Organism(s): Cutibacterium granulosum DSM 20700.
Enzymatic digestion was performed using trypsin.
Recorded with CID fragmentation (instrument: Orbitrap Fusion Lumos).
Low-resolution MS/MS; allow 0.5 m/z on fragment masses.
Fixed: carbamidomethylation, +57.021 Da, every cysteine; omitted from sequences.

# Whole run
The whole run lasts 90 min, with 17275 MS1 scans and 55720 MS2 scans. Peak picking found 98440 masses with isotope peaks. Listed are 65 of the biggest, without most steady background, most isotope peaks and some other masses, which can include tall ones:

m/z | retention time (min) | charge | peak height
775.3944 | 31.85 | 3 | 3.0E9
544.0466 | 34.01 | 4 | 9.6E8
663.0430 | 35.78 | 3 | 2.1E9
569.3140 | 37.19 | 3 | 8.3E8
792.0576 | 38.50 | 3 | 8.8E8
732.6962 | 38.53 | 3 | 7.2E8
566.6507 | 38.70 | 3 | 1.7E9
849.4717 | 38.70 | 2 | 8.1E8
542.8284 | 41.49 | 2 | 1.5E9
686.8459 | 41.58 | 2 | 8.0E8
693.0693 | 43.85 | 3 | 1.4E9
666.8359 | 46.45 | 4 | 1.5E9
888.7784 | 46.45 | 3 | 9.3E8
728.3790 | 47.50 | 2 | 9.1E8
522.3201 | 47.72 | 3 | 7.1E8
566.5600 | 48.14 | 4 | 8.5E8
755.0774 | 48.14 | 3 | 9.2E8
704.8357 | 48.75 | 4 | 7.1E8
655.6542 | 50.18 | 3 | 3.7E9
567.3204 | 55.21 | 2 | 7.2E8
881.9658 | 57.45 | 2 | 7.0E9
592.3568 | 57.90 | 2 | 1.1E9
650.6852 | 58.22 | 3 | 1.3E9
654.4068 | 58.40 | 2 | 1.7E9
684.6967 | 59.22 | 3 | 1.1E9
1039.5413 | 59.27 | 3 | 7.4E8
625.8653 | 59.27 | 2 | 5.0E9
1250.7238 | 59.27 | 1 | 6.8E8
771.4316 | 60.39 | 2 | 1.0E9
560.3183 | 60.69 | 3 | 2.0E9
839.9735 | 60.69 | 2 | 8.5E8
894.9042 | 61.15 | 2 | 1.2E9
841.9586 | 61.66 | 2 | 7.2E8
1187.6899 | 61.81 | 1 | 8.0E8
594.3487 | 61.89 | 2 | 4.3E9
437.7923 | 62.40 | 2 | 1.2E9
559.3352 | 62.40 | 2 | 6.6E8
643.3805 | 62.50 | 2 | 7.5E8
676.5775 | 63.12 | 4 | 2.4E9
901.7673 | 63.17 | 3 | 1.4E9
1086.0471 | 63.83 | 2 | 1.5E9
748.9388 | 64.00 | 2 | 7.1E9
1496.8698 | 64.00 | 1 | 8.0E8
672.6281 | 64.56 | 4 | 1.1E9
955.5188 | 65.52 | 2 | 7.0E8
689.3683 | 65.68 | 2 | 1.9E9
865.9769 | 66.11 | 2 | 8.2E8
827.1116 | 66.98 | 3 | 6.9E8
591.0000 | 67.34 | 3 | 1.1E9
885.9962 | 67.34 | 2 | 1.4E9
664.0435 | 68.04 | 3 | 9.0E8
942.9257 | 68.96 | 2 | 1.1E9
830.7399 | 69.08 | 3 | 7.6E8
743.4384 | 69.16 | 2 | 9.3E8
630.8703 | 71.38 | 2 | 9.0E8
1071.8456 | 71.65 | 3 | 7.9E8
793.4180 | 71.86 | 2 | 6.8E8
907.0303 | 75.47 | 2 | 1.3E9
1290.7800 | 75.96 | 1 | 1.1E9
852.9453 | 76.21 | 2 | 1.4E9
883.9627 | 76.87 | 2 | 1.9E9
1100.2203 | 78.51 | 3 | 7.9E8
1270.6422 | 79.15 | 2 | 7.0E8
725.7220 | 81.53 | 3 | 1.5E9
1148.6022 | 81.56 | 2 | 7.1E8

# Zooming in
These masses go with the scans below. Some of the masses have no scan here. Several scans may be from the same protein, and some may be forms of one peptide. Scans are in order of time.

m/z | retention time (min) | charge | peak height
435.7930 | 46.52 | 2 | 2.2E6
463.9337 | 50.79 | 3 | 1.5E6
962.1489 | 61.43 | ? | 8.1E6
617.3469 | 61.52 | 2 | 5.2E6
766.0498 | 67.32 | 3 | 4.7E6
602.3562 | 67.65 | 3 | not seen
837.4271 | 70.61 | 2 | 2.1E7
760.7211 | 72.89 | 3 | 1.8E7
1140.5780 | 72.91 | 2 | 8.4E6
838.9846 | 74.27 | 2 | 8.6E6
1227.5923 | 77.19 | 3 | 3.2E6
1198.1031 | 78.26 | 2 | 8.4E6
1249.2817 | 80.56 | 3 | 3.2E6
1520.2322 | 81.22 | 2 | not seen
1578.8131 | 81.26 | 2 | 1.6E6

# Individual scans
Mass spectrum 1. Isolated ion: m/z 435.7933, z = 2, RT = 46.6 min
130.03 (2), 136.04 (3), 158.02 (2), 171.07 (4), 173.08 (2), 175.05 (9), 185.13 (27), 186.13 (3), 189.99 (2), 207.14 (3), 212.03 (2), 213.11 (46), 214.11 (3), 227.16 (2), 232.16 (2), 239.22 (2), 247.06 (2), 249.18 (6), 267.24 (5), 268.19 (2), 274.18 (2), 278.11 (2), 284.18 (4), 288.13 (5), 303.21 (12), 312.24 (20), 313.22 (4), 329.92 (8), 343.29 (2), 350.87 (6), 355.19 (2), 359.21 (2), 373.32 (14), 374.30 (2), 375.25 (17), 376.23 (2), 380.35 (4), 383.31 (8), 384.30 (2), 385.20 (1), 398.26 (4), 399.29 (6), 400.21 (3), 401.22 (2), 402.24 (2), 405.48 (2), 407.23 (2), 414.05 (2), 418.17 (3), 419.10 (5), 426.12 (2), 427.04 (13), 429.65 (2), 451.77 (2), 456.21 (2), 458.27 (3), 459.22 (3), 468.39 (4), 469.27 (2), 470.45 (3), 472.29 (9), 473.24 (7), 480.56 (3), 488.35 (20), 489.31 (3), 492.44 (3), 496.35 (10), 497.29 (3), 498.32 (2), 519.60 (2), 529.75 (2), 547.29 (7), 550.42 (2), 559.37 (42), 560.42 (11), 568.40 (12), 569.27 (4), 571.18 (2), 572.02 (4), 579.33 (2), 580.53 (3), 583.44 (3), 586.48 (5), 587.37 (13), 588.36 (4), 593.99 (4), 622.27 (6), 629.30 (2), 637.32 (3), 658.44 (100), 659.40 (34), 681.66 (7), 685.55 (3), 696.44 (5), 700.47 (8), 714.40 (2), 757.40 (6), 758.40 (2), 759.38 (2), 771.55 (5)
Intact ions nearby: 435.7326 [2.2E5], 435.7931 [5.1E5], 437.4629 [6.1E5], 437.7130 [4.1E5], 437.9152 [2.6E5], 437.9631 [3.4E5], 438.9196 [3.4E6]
Interpretation: VLVALSIR 99%
From: DNA ligase (ligA, A0A9X5R2A5)
Fragment ions: 175.05 [y1], 288.13 [y2], 375.25 [y3], 488.35 [y4], 559.37 [y5], 658.44 [y6], 771.55 [y7], 213.11 [b2], 312.24 [b3], 383.31 [b4], 496.35 [b5], 583.44 [b6], 696.44 [b7], 185.13 [a2], 427.04 [precursor-18(2+)], 376.23 [y3 13C], 384.30 [b4 13C], 489.31 [y4 13C], 497.29 [b5 13C], 560.42 [y5 13C], 659.40 [y6 13C]

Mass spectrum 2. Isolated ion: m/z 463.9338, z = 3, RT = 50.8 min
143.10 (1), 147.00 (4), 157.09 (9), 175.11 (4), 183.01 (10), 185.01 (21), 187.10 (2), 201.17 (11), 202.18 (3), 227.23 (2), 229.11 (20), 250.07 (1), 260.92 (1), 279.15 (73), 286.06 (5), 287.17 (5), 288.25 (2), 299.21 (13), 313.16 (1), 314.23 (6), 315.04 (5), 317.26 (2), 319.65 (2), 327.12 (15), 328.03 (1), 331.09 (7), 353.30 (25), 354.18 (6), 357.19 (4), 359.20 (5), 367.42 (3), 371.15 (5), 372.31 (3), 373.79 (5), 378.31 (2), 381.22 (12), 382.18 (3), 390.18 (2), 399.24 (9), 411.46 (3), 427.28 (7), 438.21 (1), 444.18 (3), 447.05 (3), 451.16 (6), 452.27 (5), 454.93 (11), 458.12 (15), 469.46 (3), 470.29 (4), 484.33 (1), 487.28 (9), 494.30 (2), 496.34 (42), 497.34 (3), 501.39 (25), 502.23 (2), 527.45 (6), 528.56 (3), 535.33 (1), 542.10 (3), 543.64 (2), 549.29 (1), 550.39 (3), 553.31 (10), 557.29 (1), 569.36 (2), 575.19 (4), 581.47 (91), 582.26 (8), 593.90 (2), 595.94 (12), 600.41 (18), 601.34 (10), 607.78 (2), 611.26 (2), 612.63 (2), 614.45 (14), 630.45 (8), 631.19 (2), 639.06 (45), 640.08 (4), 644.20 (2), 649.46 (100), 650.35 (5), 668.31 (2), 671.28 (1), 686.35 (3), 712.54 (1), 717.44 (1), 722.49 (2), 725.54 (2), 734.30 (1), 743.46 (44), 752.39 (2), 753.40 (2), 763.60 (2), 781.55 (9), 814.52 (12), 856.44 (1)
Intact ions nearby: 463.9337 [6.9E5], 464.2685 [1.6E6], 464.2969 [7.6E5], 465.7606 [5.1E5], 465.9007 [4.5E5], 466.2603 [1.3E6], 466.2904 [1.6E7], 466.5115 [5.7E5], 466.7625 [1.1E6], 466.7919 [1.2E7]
Interpretation: IDGLAVDLVYRR 99%
From: DNA ligase (ligA, A0A9X5R2A5)
Fragment ions: 175.11 [y1], 331.09 [y2], 411.46 [y6(2+)], 496.34 [y8(2+)], 553.31 [y9(2+)], 581.47 [y10(2+)], 639.06 [y11(2+)], 229.11 [b2], 286.06 [b3], 470.29 [b5], 157.09 [y1-18], 314.23 [y2-17], 487.28 [y8-18(2+)], 381.22 [b4-18], 201.17 [a2], 399.24 [b4 or b8(2+)], 458.12 [precursor-18(3+)], 382.18 [b4-18 13C]

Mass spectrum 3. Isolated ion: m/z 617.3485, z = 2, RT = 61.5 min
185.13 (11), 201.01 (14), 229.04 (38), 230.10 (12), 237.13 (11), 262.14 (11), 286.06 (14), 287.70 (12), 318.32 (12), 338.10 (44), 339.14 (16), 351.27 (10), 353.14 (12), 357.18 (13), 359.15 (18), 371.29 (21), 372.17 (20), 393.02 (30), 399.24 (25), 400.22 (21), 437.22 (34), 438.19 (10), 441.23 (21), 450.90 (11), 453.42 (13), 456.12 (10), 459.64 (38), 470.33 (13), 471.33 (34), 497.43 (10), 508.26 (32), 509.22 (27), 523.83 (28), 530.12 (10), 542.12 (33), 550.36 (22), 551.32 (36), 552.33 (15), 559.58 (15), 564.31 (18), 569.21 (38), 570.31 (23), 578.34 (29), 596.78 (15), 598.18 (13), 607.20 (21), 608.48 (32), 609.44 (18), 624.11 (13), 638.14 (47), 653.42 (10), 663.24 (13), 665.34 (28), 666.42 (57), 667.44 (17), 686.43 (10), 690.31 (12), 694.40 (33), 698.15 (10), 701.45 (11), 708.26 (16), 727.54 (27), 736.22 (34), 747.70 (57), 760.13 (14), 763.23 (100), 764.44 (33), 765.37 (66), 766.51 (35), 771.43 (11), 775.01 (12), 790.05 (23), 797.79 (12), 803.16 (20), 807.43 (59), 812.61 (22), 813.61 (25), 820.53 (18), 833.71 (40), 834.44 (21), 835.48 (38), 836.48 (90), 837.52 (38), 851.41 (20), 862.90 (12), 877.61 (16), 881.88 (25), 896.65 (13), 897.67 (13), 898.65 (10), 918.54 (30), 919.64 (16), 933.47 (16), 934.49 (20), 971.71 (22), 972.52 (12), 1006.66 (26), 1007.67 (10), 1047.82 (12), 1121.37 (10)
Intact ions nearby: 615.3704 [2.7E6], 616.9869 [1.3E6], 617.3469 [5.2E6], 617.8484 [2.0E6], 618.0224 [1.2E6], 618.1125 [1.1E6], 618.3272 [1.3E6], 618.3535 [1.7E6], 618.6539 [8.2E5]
Interpretation: IDGLAVDLVYR 99%
From: DNA ligase (ligA, A0A9X5R2A5)
Fragment ions: 338.10 [y2], 437.22 [y3], 550.36 [y4], 665.34 [y5], 835.48 [y7], 229.04 [b2], 286.06 [b3], 399.24 [b4], 569.21 [b6], 201.01 [a2], 608.48 [precursor-18(2+)], 438.19 [y3 13C]

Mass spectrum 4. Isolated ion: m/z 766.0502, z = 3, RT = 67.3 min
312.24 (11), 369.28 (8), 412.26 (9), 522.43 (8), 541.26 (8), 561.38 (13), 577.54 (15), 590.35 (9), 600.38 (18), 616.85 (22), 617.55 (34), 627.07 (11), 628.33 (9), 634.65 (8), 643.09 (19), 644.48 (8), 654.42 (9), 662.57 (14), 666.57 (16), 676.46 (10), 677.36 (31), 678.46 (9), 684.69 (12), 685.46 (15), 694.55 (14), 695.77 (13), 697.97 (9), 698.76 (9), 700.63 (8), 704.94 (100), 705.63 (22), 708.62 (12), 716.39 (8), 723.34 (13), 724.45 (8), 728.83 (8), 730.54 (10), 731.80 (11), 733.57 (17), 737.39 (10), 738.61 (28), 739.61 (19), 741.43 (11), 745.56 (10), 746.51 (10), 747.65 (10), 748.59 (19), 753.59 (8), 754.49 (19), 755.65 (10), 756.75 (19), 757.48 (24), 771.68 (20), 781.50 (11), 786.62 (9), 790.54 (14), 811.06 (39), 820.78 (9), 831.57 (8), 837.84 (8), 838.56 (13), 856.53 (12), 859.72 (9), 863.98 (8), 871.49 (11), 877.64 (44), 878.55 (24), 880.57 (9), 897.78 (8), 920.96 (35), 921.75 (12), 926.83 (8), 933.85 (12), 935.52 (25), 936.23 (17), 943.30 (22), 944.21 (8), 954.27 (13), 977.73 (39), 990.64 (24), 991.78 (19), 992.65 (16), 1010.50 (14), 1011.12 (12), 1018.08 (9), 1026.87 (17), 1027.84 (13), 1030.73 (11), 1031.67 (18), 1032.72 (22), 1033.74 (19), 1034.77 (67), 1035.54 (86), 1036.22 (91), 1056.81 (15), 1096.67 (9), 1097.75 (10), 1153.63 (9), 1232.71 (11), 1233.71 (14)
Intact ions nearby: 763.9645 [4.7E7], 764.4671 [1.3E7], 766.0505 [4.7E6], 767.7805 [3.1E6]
Interpretation: LLSLDNVFNRDEM[+15.9949]ATWLSR 99%
From: DNA ligase (ligA, A0A9X5R2A5)
Fragment ions: 561.38 [y4], 733.57 [y6], 880.57 [y7], 697.97 [y11(2+)], 771.68 [y12(2+)], 877.64 [y14(2+)], 935.52 [y15(2+)], 1035.54 [y17(2+)], 1018.08 [b17(2+)], 737.39 [b7-18]

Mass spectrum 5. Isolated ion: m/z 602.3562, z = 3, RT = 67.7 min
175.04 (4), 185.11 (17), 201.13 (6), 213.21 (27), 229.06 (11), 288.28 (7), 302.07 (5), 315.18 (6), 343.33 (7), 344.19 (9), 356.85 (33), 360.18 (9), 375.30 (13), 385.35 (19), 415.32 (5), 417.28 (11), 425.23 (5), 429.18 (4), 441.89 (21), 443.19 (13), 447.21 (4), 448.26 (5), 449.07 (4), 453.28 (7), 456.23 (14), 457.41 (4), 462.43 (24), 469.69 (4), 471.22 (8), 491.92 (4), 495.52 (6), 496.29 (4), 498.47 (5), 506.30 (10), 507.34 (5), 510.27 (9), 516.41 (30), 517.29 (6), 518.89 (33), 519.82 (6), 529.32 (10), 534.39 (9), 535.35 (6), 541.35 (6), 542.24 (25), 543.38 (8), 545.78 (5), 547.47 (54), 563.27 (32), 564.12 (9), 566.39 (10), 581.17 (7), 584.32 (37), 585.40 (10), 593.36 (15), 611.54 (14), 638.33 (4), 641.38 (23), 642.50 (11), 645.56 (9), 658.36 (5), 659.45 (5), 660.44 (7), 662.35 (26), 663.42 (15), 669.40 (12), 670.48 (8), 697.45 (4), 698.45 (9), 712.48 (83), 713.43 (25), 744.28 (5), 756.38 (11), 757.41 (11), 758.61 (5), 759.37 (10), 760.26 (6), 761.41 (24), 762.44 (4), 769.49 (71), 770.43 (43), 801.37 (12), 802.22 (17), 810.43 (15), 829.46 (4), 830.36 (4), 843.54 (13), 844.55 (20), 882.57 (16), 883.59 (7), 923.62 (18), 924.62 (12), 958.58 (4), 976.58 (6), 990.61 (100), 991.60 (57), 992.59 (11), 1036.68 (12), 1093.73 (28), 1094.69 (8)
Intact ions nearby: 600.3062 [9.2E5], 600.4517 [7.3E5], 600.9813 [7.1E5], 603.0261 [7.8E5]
Interpretation: KAGDVIPEILGPVVELR 99%
From: DNA ligase (ligA, A0A9X5R2A5)
Fragment ions: 288.28 [y2], 417.28 [y3], 516.41 [y4], 712.48 [y6], 356.85 [y6(2+)], 769.49 [y7], 385.35 [y7(2+)], 882.57 [y8], 441.89 [y8(2+)], 563.27 [y10(2+)], 611.54 [y11(2+)], 471.22 [b5], 584.32 [b6], 810.43 [b8], 923.62 [b9], 462.43 [b9(2+)], 1036.68 [b10], 518.89 [b10(2+)], 1093.73 [b11], 547.47 [b11(2+)], 645.56 [b13(2+)], 759.37 [b15(2+)], 566.39 [b6-18], 517.29 [y4 13C], 585.40 [b6 13C], 713.43 [y6 13C], 770.43 [y7 13C], 883.59 [y8 13C], 924.62 [b9 13C], 1094.69 [b11 13C]

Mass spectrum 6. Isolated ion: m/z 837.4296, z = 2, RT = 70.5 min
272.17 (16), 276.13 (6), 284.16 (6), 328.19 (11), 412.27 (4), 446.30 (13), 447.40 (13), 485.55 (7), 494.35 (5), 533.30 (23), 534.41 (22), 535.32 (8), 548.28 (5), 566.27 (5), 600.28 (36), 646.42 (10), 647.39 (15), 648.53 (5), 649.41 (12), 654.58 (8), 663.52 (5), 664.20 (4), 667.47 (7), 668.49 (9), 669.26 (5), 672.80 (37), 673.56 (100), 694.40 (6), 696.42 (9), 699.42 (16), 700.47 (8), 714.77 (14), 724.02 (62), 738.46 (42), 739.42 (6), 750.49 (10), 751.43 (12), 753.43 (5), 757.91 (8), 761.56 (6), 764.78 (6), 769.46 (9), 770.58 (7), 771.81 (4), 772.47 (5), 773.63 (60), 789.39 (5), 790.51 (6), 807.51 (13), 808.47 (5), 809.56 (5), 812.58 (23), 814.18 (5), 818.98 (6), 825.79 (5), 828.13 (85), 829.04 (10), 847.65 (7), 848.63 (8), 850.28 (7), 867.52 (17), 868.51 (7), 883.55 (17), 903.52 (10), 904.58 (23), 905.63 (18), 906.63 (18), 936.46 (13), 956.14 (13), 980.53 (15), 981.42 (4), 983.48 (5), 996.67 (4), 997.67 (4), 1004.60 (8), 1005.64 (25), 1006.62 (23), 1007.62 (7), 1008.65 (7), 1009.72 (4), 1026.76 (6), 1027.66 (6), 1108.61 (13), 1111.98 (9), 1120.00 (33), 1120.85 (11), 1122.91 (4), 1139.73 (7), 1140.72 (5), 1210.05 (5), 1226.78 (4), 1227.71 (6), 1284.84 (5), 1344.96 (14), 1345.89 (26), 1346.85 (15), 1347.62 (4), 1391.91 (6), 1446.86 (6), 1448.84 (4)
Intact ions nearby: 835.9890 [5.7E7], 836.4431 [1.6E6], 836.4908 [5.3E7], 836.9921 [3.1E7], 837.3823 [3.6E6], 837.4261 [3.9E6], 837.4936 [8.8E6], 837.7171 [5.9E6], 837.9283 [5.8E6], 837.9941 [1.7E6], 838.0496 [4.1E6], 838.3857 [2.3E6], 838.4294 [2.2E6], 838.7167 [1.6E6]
Interpretation: AGPGPWQLEPFFATR 99%
From: DNA ligase (ligA, A0A9X5R2A5)
Fragment ions: 276.13 [y2], 494.35 [y4], 738.46 [y6], 867.52 [y7], 980.53 [y8], 1108.61 [y9], 1391.91 [y11], 696.42 [y11(2+)], 1448.84 [y12], 773.63 [y13(2+)], 566.27 [b6], 694.40 [b7], 807.51 [b8], 936.46 [b9], 548.28 [b6-18], 789.39 [b8-18], 790.51 [b8-17], 828.13 [precursor-18(2+)], 739.42 [y6 13C], 808.47 [b8 13C], 868.51 [y7 13C], 981.42 [y8 13C]

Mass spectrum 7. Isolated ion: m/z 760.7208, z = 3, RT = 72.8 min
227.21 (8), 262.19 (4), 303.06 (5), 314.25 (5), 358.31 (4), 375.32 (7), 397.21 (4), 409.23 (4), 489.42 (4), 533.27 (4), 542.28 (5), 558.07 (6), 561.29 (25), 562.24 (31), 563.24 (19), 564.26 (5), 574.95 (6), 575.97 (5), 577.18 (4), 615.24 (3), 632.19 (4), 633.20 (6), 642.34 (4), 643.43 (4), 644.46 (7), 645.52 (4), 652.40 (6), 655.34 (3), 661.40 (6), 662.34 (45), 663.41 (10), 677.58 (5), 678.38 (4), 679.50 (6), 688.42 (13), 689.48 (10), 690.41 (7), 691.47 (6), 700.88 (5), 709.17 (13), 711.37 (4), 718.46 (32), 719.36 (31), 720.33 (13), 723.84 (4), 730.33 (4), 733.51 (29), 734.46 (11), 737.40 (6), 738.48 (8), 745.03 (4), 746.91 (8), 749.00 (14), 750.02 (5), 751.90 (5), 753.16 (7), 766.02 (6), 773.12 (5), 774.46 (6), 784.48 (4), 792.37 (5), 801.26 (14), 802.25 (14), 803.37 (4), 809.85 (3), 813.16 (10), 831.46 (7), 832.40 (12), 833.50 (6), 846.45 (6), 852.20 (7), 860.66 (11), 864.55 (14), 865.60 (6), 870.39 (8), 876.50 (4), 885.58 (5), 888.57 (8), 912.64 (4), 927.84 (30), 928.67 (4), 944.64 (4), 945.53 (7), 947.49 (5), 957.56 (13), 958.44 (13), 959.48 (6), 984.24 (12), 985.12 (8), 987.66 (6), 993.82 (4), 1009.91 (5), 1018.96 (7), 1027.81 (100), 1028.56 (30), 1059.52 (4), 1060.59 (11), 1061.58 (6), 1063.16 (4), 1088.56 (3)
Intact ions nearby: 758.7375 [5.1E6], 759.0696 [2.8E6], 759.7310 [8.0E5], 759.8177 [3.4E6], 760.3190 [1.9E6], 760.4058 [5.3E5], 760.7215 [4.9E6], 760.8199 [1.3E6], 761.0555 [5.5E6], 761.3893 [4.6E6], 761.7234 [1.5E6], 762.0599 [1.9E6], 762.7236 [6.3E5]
Relative to scan 4, this peptide measures about 15.99 Da lighter. The peaks in common include scan 4's y4 and y6. Shifted by that mass, divided by the ion's charge: that scan's y7 to 864.55, y15(2+) to 927.84, y17(2+) to 1027.81.
Interpretation: LLSLDNVFNRDEMATWLSR 99%
From: DNA ligase (ligA, A0A9X5R2A5)
Fragment ions: 262.19 [y2], 375.32 [y3], 561.29 [y4], 662.34 [y5], 733.51 [y6], 864.55 [y7], 813.16 [y13(2+)], 870.39 [y14(2+)], 927.84 [y15(2+)], 984.24 [y16(2+)], 1027.81 [y17(2+)], 227.21 [b2], 314.25 [b3], 542.28 [b5], 709.17 [b12(2+)], 860.66 [b15(2+)], 738.48 [b7-17], 663.41 [y5 13C], 734.46 [y6 13C], 865.60 [y7 13C]

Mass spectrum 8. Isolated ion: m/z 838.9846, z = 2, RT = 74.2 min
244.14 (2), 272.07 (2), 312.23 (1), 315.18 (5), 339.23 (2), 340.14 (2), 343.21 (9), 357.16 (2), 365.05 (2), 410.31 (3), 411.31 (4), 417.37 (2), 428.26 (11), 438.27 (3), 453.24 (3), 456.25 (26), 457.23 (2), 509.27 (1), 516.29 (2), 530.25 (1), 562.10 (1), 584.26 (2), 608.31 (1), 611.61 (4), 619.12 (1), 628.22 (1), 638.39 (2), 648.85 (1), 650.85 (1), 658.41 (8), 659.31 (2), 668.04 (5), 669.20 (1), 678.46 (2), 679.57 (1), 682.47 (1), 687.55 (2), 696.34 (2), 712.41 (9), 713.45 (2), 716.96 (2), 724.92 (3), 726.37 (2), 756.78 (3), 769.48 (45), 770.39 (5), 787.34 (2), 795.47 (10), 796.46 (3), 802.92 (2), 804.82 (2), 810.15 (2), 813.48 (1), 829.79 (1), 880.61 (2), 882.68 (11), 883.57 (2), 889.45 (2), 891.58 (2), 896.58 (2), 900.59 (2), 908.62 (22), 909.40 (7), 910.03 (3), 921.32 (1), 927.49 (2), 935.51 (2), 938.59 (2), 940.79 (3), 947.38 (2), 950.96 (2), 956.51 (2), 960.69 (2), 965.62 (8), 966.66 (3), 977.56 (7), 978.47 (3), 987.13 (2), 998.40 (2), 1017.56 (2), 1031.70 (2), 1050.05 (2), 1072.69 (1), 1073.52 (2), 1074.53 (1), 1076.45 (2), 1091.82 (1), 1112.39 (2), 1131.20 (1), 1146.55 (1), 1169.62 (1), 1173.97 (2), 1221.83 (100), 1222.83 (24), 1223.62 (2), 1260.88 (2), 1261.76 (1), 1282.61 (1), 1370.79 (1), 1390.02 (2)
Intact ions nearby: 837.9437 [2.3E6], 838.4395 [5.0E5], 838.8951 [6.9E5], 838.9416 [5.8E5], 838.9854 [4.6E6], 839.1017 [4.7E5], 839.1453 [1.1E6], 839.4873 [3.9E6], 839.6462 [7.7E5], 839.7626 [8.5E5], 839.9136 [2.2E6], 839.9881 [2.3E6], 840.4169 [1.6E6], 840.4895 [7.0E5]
Relative to scan 5, the neutral mass is about 128.09 Da lighter. Shared peaks include scan 5's y3, y6, y7, y8 and y11(2+). Shifted by that mass: that scan's b5 to 343.21 (b4 here), b6 to 456.25 (b5 here), b9 to 795.47 (b8 here), b10 to 908.62 (b9 here), b11 to 965.62 (b10 here).
Interpretation: AGDVIPEILGPVVELR 99%
From: DNA ligase (ligA, A0A9X5R2A5)
Fragment ions: 417.37 [y3], 712.41 [y6], 769.48 [y7], 882.68 [y8], 1221.83 [y11], 611.61 [y11(2+)], 668.04 [y12(2+)], 343.21 [b4], 456.25 [b5], 795.47 [b8], 908.62 [b9], 965.62 [b10], 977.56 [y9-18], 438.27 [b5-18], 315.18 [a4], 428.26 [a5], 457.23 [b5 13C], 713.45 [y6 13C], 770.39 [y7 13C], 796.46 [b8 13C], 883.57 [y8 13C], 966.66 [b10 13C], 978.47 [y9-18 13C], 1222.83 [y11 13C]

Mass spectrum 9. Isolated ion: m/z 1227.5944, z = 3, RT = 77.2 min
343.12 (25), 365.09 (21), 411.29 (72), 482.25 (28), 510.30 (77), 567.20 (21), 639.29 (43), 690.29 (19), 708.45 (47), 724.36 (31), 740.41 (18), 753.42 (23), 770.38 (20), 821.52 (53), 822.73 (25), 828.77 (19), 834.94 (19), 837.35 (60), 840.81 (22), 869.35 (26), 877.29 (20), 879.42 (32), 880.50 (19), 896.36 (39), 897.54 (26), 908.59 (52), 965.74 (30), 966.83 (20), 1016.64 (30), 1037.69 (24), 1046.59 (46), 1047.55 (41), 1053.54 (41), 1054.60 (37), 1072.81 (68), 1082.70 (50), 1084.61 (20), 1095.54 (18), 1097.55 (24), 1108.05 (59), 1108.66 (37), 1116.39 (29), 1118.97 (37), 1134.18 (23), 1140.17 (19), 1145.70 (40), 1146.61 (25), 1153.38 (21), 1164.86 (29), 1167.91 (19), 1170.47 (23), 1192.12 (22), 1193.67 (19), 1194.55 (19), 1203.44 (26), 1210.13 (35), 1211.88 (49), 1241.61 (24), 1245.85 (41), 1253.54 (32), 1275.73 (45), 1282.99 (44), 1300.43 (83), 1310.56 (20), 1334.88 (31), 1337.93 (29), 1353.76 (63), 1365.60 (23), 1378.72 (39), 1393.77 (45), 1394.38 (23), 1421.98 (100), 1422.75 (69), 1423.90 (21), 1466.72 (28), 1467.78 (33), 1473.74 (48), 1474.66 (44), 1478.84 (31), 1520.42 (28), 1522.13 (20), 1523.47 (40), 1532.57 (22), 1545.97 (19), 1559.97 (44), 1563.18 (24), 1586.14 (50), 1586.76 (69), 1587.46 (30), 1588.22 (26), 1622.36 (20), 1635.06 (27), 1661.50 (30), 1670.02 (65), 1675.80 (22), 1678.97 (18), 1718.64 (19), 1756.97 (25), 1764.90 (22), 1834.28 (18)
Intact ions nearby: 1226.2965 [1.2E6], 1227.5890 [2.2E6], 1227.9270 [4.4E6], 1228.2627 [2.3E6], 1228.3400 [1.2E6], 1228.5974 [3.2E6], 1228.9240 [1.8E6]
Interpretation: [-17.0265]-QALDVESLGWEAAIALTNPEESRPAPDGHGAGDPAR 90%
From: DNA ligase (ligA, A0A9X5R2A5)
Fragment ions: 343.12 [y3], 837.35 [y9], 908.59 [y18(2+)], 965.74 [y19(2+)], 1072.81 [y21(2+)], 1108.05 [y22(2+)], 1164.86 [y23(2+)], 1300.43 [y26(2+)], 1421.98 [y28(2+)], 1522.13 [y30(2+)], 1586.76 [y31(2+)], 411.29 [b4], 510.30 [b5], 639.29 [b6], 896.36 [b9], 1082.70 [b10], 1353.76 [b13], 1466.72 [b14], 1046.59 [b20(2+)], 1365.60 [b26(2+)], 1670.02 [b33(2+)], 708.45 [b7-18], 821.52 [b8-18], 1193.67 [b11-18], 1194.55 [b11-17], 1037.69 [b20-18(2+)], 1145.70 [b22-18(2+)], 1718.64 [b34(2+) or y17], 897.54 [b9 13C]

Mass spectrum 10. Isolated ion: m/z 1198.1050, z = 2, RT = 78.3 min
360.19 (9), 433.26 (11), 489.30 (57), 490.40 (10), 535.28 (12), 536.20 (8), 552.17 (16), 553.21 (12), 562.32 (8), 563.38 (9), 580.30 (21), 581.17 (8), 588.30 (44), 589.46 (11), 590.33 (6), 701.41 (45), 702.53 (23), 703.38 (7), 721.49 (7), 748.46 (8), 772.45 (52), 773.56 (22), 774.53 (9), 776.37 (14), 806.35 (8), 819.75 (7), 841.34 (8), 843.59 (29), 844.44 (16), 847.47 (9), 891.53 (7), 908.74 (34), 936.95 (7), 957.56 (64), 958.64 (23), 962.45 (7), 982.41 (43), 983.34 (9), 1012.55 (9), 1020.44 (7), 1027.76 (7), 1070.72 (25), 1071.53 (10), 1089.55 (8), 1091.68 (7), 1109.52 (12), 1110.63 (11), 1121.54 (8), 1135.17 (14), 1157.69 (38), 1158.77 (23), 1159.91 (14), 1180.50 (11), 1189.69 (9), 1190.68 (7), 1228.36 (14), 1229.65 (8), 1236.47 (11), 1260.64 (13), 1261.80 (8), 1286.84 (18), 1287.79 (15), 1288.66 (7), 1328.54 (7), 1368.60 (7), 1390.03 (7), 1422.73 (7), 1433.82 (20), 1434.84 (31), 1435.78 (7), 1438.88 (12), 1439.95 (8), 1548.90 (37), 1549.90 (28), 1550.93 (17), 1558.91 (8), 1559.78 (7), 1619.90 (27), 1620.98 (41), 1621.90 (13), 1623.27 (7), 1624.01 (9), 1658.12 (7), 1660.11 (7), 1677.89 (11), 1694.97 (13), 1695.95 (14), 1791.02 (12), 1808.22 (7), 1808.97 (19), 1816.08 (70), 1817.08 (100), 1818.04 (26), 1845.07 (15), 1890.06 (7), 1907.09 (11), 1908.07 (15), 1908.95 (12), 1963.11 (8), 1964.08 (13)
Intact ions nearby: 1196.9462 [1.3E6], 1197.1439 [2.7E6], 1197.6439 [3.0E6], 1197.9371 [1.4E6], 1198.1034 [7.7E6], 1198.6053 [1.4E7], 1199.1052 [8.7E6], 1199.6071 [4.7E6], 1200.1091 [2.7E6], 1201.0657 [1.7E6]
Interpretation: GEVFFPVADFESLNAALVEQGR 99%
From: DNA ligase (ligA, A0A9X5R2A5)
Fragment ions: 360.19 [y3], 489.30 [y4], 588.30 [y5], 701.41 [y6], 772.45 [y7], 843.59 [y8], 957.56 [y9], 1070.72 [y10], 1157.69 [y11], 1286.84 [y12], 1433.82 [y13], 1548.90 [y14], 1619.90 [y15], 1816.08 [y17], 908.74 [y17(2+)], 1963.11 [y18], 982.41 [y18(2+)], 433.26 [b4], 580.30 [b5], 776.37 [b7], 847.47 [b8], 962.45 [b9], 1109.52 [b10], 1438.88 [b13], 1694.97 [b16], 1907.09 [b18], 562.32 [b5-18], 1091.68 [b10-18], 1677.89 [b16-17], 1791.02 [b17-17], 1890.06 [b18-17], 748.46 [a7], 490.40 [y4 13C], 581.17 [b5 13C], 589.46 [y5 13C], 702.53 [y6 13C], 773.56 [y7 13C], 844.44 [y8 13C], 958.64 [y9 13C], 1071.53 [y10 13C], 1158.77 [y11 13C], 1287.79 [y12 13C], 1439.95 [b13 13C], 1549.90 [y14 13C], 1695.95 [b16 13C], 1908.07 [b18 13C]

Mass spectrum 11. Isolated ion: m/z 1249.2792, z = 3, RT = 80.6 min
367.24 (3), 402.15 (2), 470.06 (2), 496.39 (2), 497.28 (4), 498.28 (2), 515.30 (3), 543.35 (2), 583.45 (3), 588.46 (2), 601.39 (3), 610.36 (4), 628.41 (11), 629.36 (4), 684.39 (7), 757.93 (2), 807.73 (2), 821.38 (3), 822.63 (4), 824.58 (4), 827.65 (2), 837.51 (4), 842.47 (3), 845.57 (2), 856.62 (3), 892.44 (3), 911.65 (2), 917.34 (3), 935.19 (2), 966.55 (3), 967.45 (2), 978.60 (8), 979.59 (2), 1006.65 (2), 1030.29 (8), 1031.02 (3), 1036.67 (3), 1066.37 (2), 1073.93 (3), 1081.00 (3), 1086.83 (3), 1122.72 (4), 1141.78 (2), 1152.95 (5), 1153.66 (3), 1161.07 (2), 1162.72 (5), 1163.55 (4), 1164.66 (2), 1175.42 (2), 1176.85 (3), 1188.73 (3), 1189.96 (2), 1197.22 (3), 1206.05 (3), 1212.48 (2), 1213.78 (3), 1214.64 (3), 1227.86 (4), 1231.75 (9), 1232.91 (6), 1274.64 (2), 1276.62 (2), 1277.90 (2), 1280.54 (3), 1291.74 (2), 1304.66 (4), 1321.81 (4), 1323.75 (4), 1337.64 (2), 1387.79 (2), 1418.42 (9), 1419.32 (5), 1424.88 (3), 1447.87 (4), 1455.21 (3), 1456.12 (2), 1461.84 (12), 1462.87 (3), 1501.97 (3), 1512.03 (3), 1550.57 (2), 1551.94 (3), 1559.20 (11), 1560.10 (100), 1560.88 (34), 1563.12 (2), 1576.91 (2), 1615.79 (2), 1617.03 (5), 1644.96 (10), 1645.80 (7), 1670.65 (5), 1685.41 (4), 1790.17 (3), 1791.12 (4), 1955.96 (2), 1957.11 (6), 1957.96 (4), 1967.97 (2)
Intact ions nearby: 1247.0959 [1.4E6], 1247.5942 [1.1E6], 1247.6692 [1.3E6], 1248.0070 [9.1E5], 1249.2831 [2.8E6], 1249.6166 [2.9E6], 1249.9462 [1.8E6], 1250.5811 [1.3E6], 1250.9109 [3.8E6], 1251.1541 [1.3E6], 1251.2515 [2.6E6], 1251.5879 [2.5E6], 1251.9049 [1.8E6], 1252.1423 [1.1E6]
Interpretation: LSAWGLPVSPYYQ[+0.9840]LVDTPDEVFDFIAHWGEHR 35%
From: DNA ligase (ligA, A0A9X5R2A5), if the peptide is right
Fragment ions: 684.39 [y5], 821.38 [y6], 892.44 [y7], 1955.96 [y16], 978.60 [y16(2+)], 1418.42 [y23(2+)], 1461.84 [y24(2+)], 1560.10 [y26(2+)], 1644.96 [y28(2+)], 515.30 [b5], 628.41 [b6], 824.58 [b8], 911.65 [b9], 1576.91 [b14], 497.28 [b5-18], 610.36 [b6-18], 629.36 [b6 13C]

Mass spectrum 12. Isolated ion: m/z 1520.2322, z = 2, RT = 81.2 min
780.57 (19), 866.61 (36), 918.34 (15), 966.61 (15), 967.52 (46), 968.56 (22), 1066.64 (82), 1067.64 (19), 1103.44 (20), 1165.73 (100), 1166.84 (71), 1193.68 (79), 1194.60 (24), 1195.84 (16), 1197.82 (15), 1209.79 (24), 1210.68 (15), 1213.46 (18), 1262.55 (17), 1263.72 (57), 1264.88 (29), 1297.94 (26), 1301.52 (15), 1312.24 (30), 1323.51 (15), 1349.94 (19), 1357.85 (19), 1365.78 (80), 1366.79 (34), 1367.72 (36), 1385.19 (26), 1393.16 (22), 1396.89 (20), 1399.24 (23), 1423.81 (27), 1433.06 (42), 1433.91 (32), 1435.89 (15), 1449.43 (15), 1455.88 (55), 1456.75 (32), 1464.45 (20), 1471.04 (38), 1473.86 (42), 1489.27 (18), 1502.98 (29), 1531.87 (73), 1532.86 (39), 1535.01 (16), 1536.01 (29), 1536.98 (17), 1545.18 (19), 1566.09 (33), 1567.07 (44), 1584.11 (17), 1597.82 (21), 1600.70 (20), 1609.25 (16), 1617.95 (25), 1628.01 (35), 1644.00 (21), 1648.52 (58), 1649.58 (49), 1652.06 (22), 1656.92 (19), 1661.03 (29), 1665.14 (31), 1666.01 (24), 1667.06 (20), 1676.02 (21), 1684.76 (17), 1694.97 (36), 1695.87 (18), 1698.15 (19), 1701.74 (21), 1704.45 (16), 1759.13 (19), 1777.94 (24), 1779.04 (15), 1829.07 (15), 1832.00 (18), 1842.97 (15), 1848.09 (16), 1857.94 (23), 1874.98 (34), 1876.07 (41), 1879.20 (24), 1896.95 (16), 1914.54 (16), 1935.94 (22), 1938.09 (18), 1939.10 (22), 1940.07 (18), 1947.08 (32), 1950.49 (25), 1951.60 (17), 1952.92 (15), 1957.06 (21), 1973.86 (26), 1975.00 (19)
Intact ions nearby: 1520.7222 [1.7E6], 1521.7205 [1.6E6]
Interpretation: MADDTDDTAPQTLEGLTVVVTGSLEGFTR 90%
From: DNA ligase (ligA, A0A9X5R2A5)
Fragment ions: 866.61 [y8], 967.52 [y9], 1066.64 [y10], 1165.73 [y11], 1365.78 [y13], 1536.01 [y15], 1665.14 [y16], 1777.94 [y17], 1879.20 [y18], 1262.55 [b12], 1874.98 [b18], 918.34 [b9-18], 1857.94 [b18-17], 1957.06 [b19-17], 968.56 [y9 13C], 1067.64 [y10 13C], 1166.84 [y11 13C], 1366.79 [y13 13C], 1536.98 [y15 13C], 1666.01 [y16 13C], 1779.04 [y17 13C], 1876.07 [b18 13C]

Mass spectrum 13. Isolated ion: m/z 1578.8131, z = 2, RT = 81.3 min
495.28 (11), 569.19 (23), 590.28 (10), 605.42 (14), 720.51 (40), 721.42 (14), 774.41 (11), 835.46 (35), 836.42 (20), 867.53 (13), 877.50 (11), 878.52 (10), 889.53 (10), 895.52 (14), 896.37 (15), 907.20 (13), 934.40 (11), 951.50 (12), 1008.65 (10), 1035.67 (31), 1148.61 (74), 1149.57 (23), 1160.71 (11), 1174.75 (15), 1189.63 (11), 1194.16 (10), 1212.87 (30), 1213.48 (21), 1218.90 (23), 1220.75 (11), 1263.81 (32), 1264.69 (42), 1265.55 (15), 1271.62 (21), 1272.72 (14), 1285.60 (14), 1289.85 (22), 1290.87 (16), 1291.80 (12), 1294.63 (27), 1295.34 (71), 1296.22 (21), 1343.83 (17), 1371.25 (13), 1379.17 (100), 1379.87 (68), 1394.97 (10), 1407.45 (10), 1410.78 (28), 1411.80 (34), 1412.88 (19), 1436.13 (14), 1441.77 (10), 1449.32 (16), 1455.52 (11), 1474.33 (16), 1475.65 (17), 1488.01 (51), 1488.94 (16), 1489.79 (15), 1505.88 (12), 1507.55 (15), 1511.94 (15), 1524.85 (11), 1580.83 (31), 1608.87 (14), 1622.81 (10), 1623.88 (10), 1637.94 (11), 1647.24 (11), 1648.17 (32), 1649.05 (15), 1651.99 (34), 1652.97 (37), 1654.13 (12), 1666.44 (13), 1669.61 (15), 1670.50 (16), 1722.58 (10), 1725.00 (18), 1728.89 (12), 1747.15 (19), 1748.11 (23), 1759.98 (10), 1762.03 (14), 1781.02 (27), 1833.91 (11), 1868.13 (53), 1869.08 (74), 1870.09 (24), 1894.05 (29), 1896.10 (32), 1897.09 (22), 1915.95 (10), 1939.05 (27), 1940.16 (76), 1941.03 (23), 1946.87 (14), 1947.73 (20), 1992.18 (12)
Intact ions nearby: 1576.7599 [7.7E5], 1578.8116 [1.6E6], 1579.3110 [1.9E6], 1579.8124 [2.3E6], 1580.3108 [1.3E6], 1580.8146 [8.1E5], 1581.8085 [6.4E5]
Interpretation: TGELPAPQTPLLASEAGLFDLTVDDLMDVK 99%
From: DNA ligase (ligA, A0A9X5R2A5)
Fragment ions: 605.42 [y5], 720.51 [y6], 835.46 [y7], 1035.67 [y9], 1148.61 [y10], 1263.81 [y11], 1410.78 [y12], 1580.83 [y14], 1651.99 [y15], 1781.02 [y16], 1868.13 [y17], 1939.05 [y18], 1379.17 [y26(2+)], 895.52 [b9], 1218.90 [b12], 1289.85 [b13], 1505.88 [b15], 1747.15 [b18], 1894.05 [b19], 877.50 [b9-18], 1992.18 [b20-17], 867.53 [a9], 721.42 [y6 13C], 836.42 [y7 13C], 1149.57 [y10 13C], 1290.87 [b13 13C], 1652.97 [y15 13C], 1748.11 [b18 13C], 1869.08 [y17 13C]

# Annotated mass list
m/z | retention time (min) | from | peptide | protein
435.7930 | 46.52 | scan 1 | VLVALSIR | ligA
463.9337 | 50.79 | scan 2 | IDGLAVDLVYRR | ligA
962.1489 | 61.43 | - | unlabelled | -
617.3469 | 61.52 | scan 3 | IDGLAVDLVYR | ligA
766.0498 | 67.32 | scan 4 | LLSLDNVFNRDEM[+15.9949]ATWLSR | ligA
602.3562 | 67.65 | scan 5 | KAGDVIPEILGPVVELR | ligA
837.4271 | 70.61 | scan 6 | AGPGPWQLEPFFATR | ligA
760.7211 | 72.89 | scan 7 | LLSLDNVFNRDEMATWLSR | ligA
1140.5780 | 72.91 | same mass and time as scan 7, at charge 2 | LLSLDNVFNRDEMATWLSR | ligA
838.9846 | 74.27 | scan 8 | AGDVIPEILGPVVELR | ligA
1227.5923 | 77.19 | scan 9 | [-17.0265]-QALDVESLGWEAAIALTNPEESRPAPDGHGAGDPAR | ligA
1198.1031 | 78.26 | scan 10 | GEVFFPVADFESLNAALVEQGR | ligA
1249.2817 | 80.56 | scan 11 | LSAWGLPVSPYYQ[+0.9840]LVDTPDEVFDFIAHWGEHR (only a guess) | ligA, if the peptide is right
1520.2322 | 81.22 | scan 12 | MADDTDDTAPQTLEGLTVVVTGSLEGFTR | ligA
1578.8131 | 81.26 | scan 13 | TGELPAPQTPLLASEAGLFDLTVDDLMDVK | ligA

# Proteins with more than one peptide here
- Scans 1, 2, 3, 4, 5, 6, 7, 8, 9, 10, 12 and 13: 11 peptides of DNA ligase (ligA, A0A9X5R2A5). These scans cover residues 86-104, 121-132, 177-198, 383-399, 452-487, 521-550, 559-573, 604-611 and 676-704 of its 770 residues. Scan 11 may belong here too.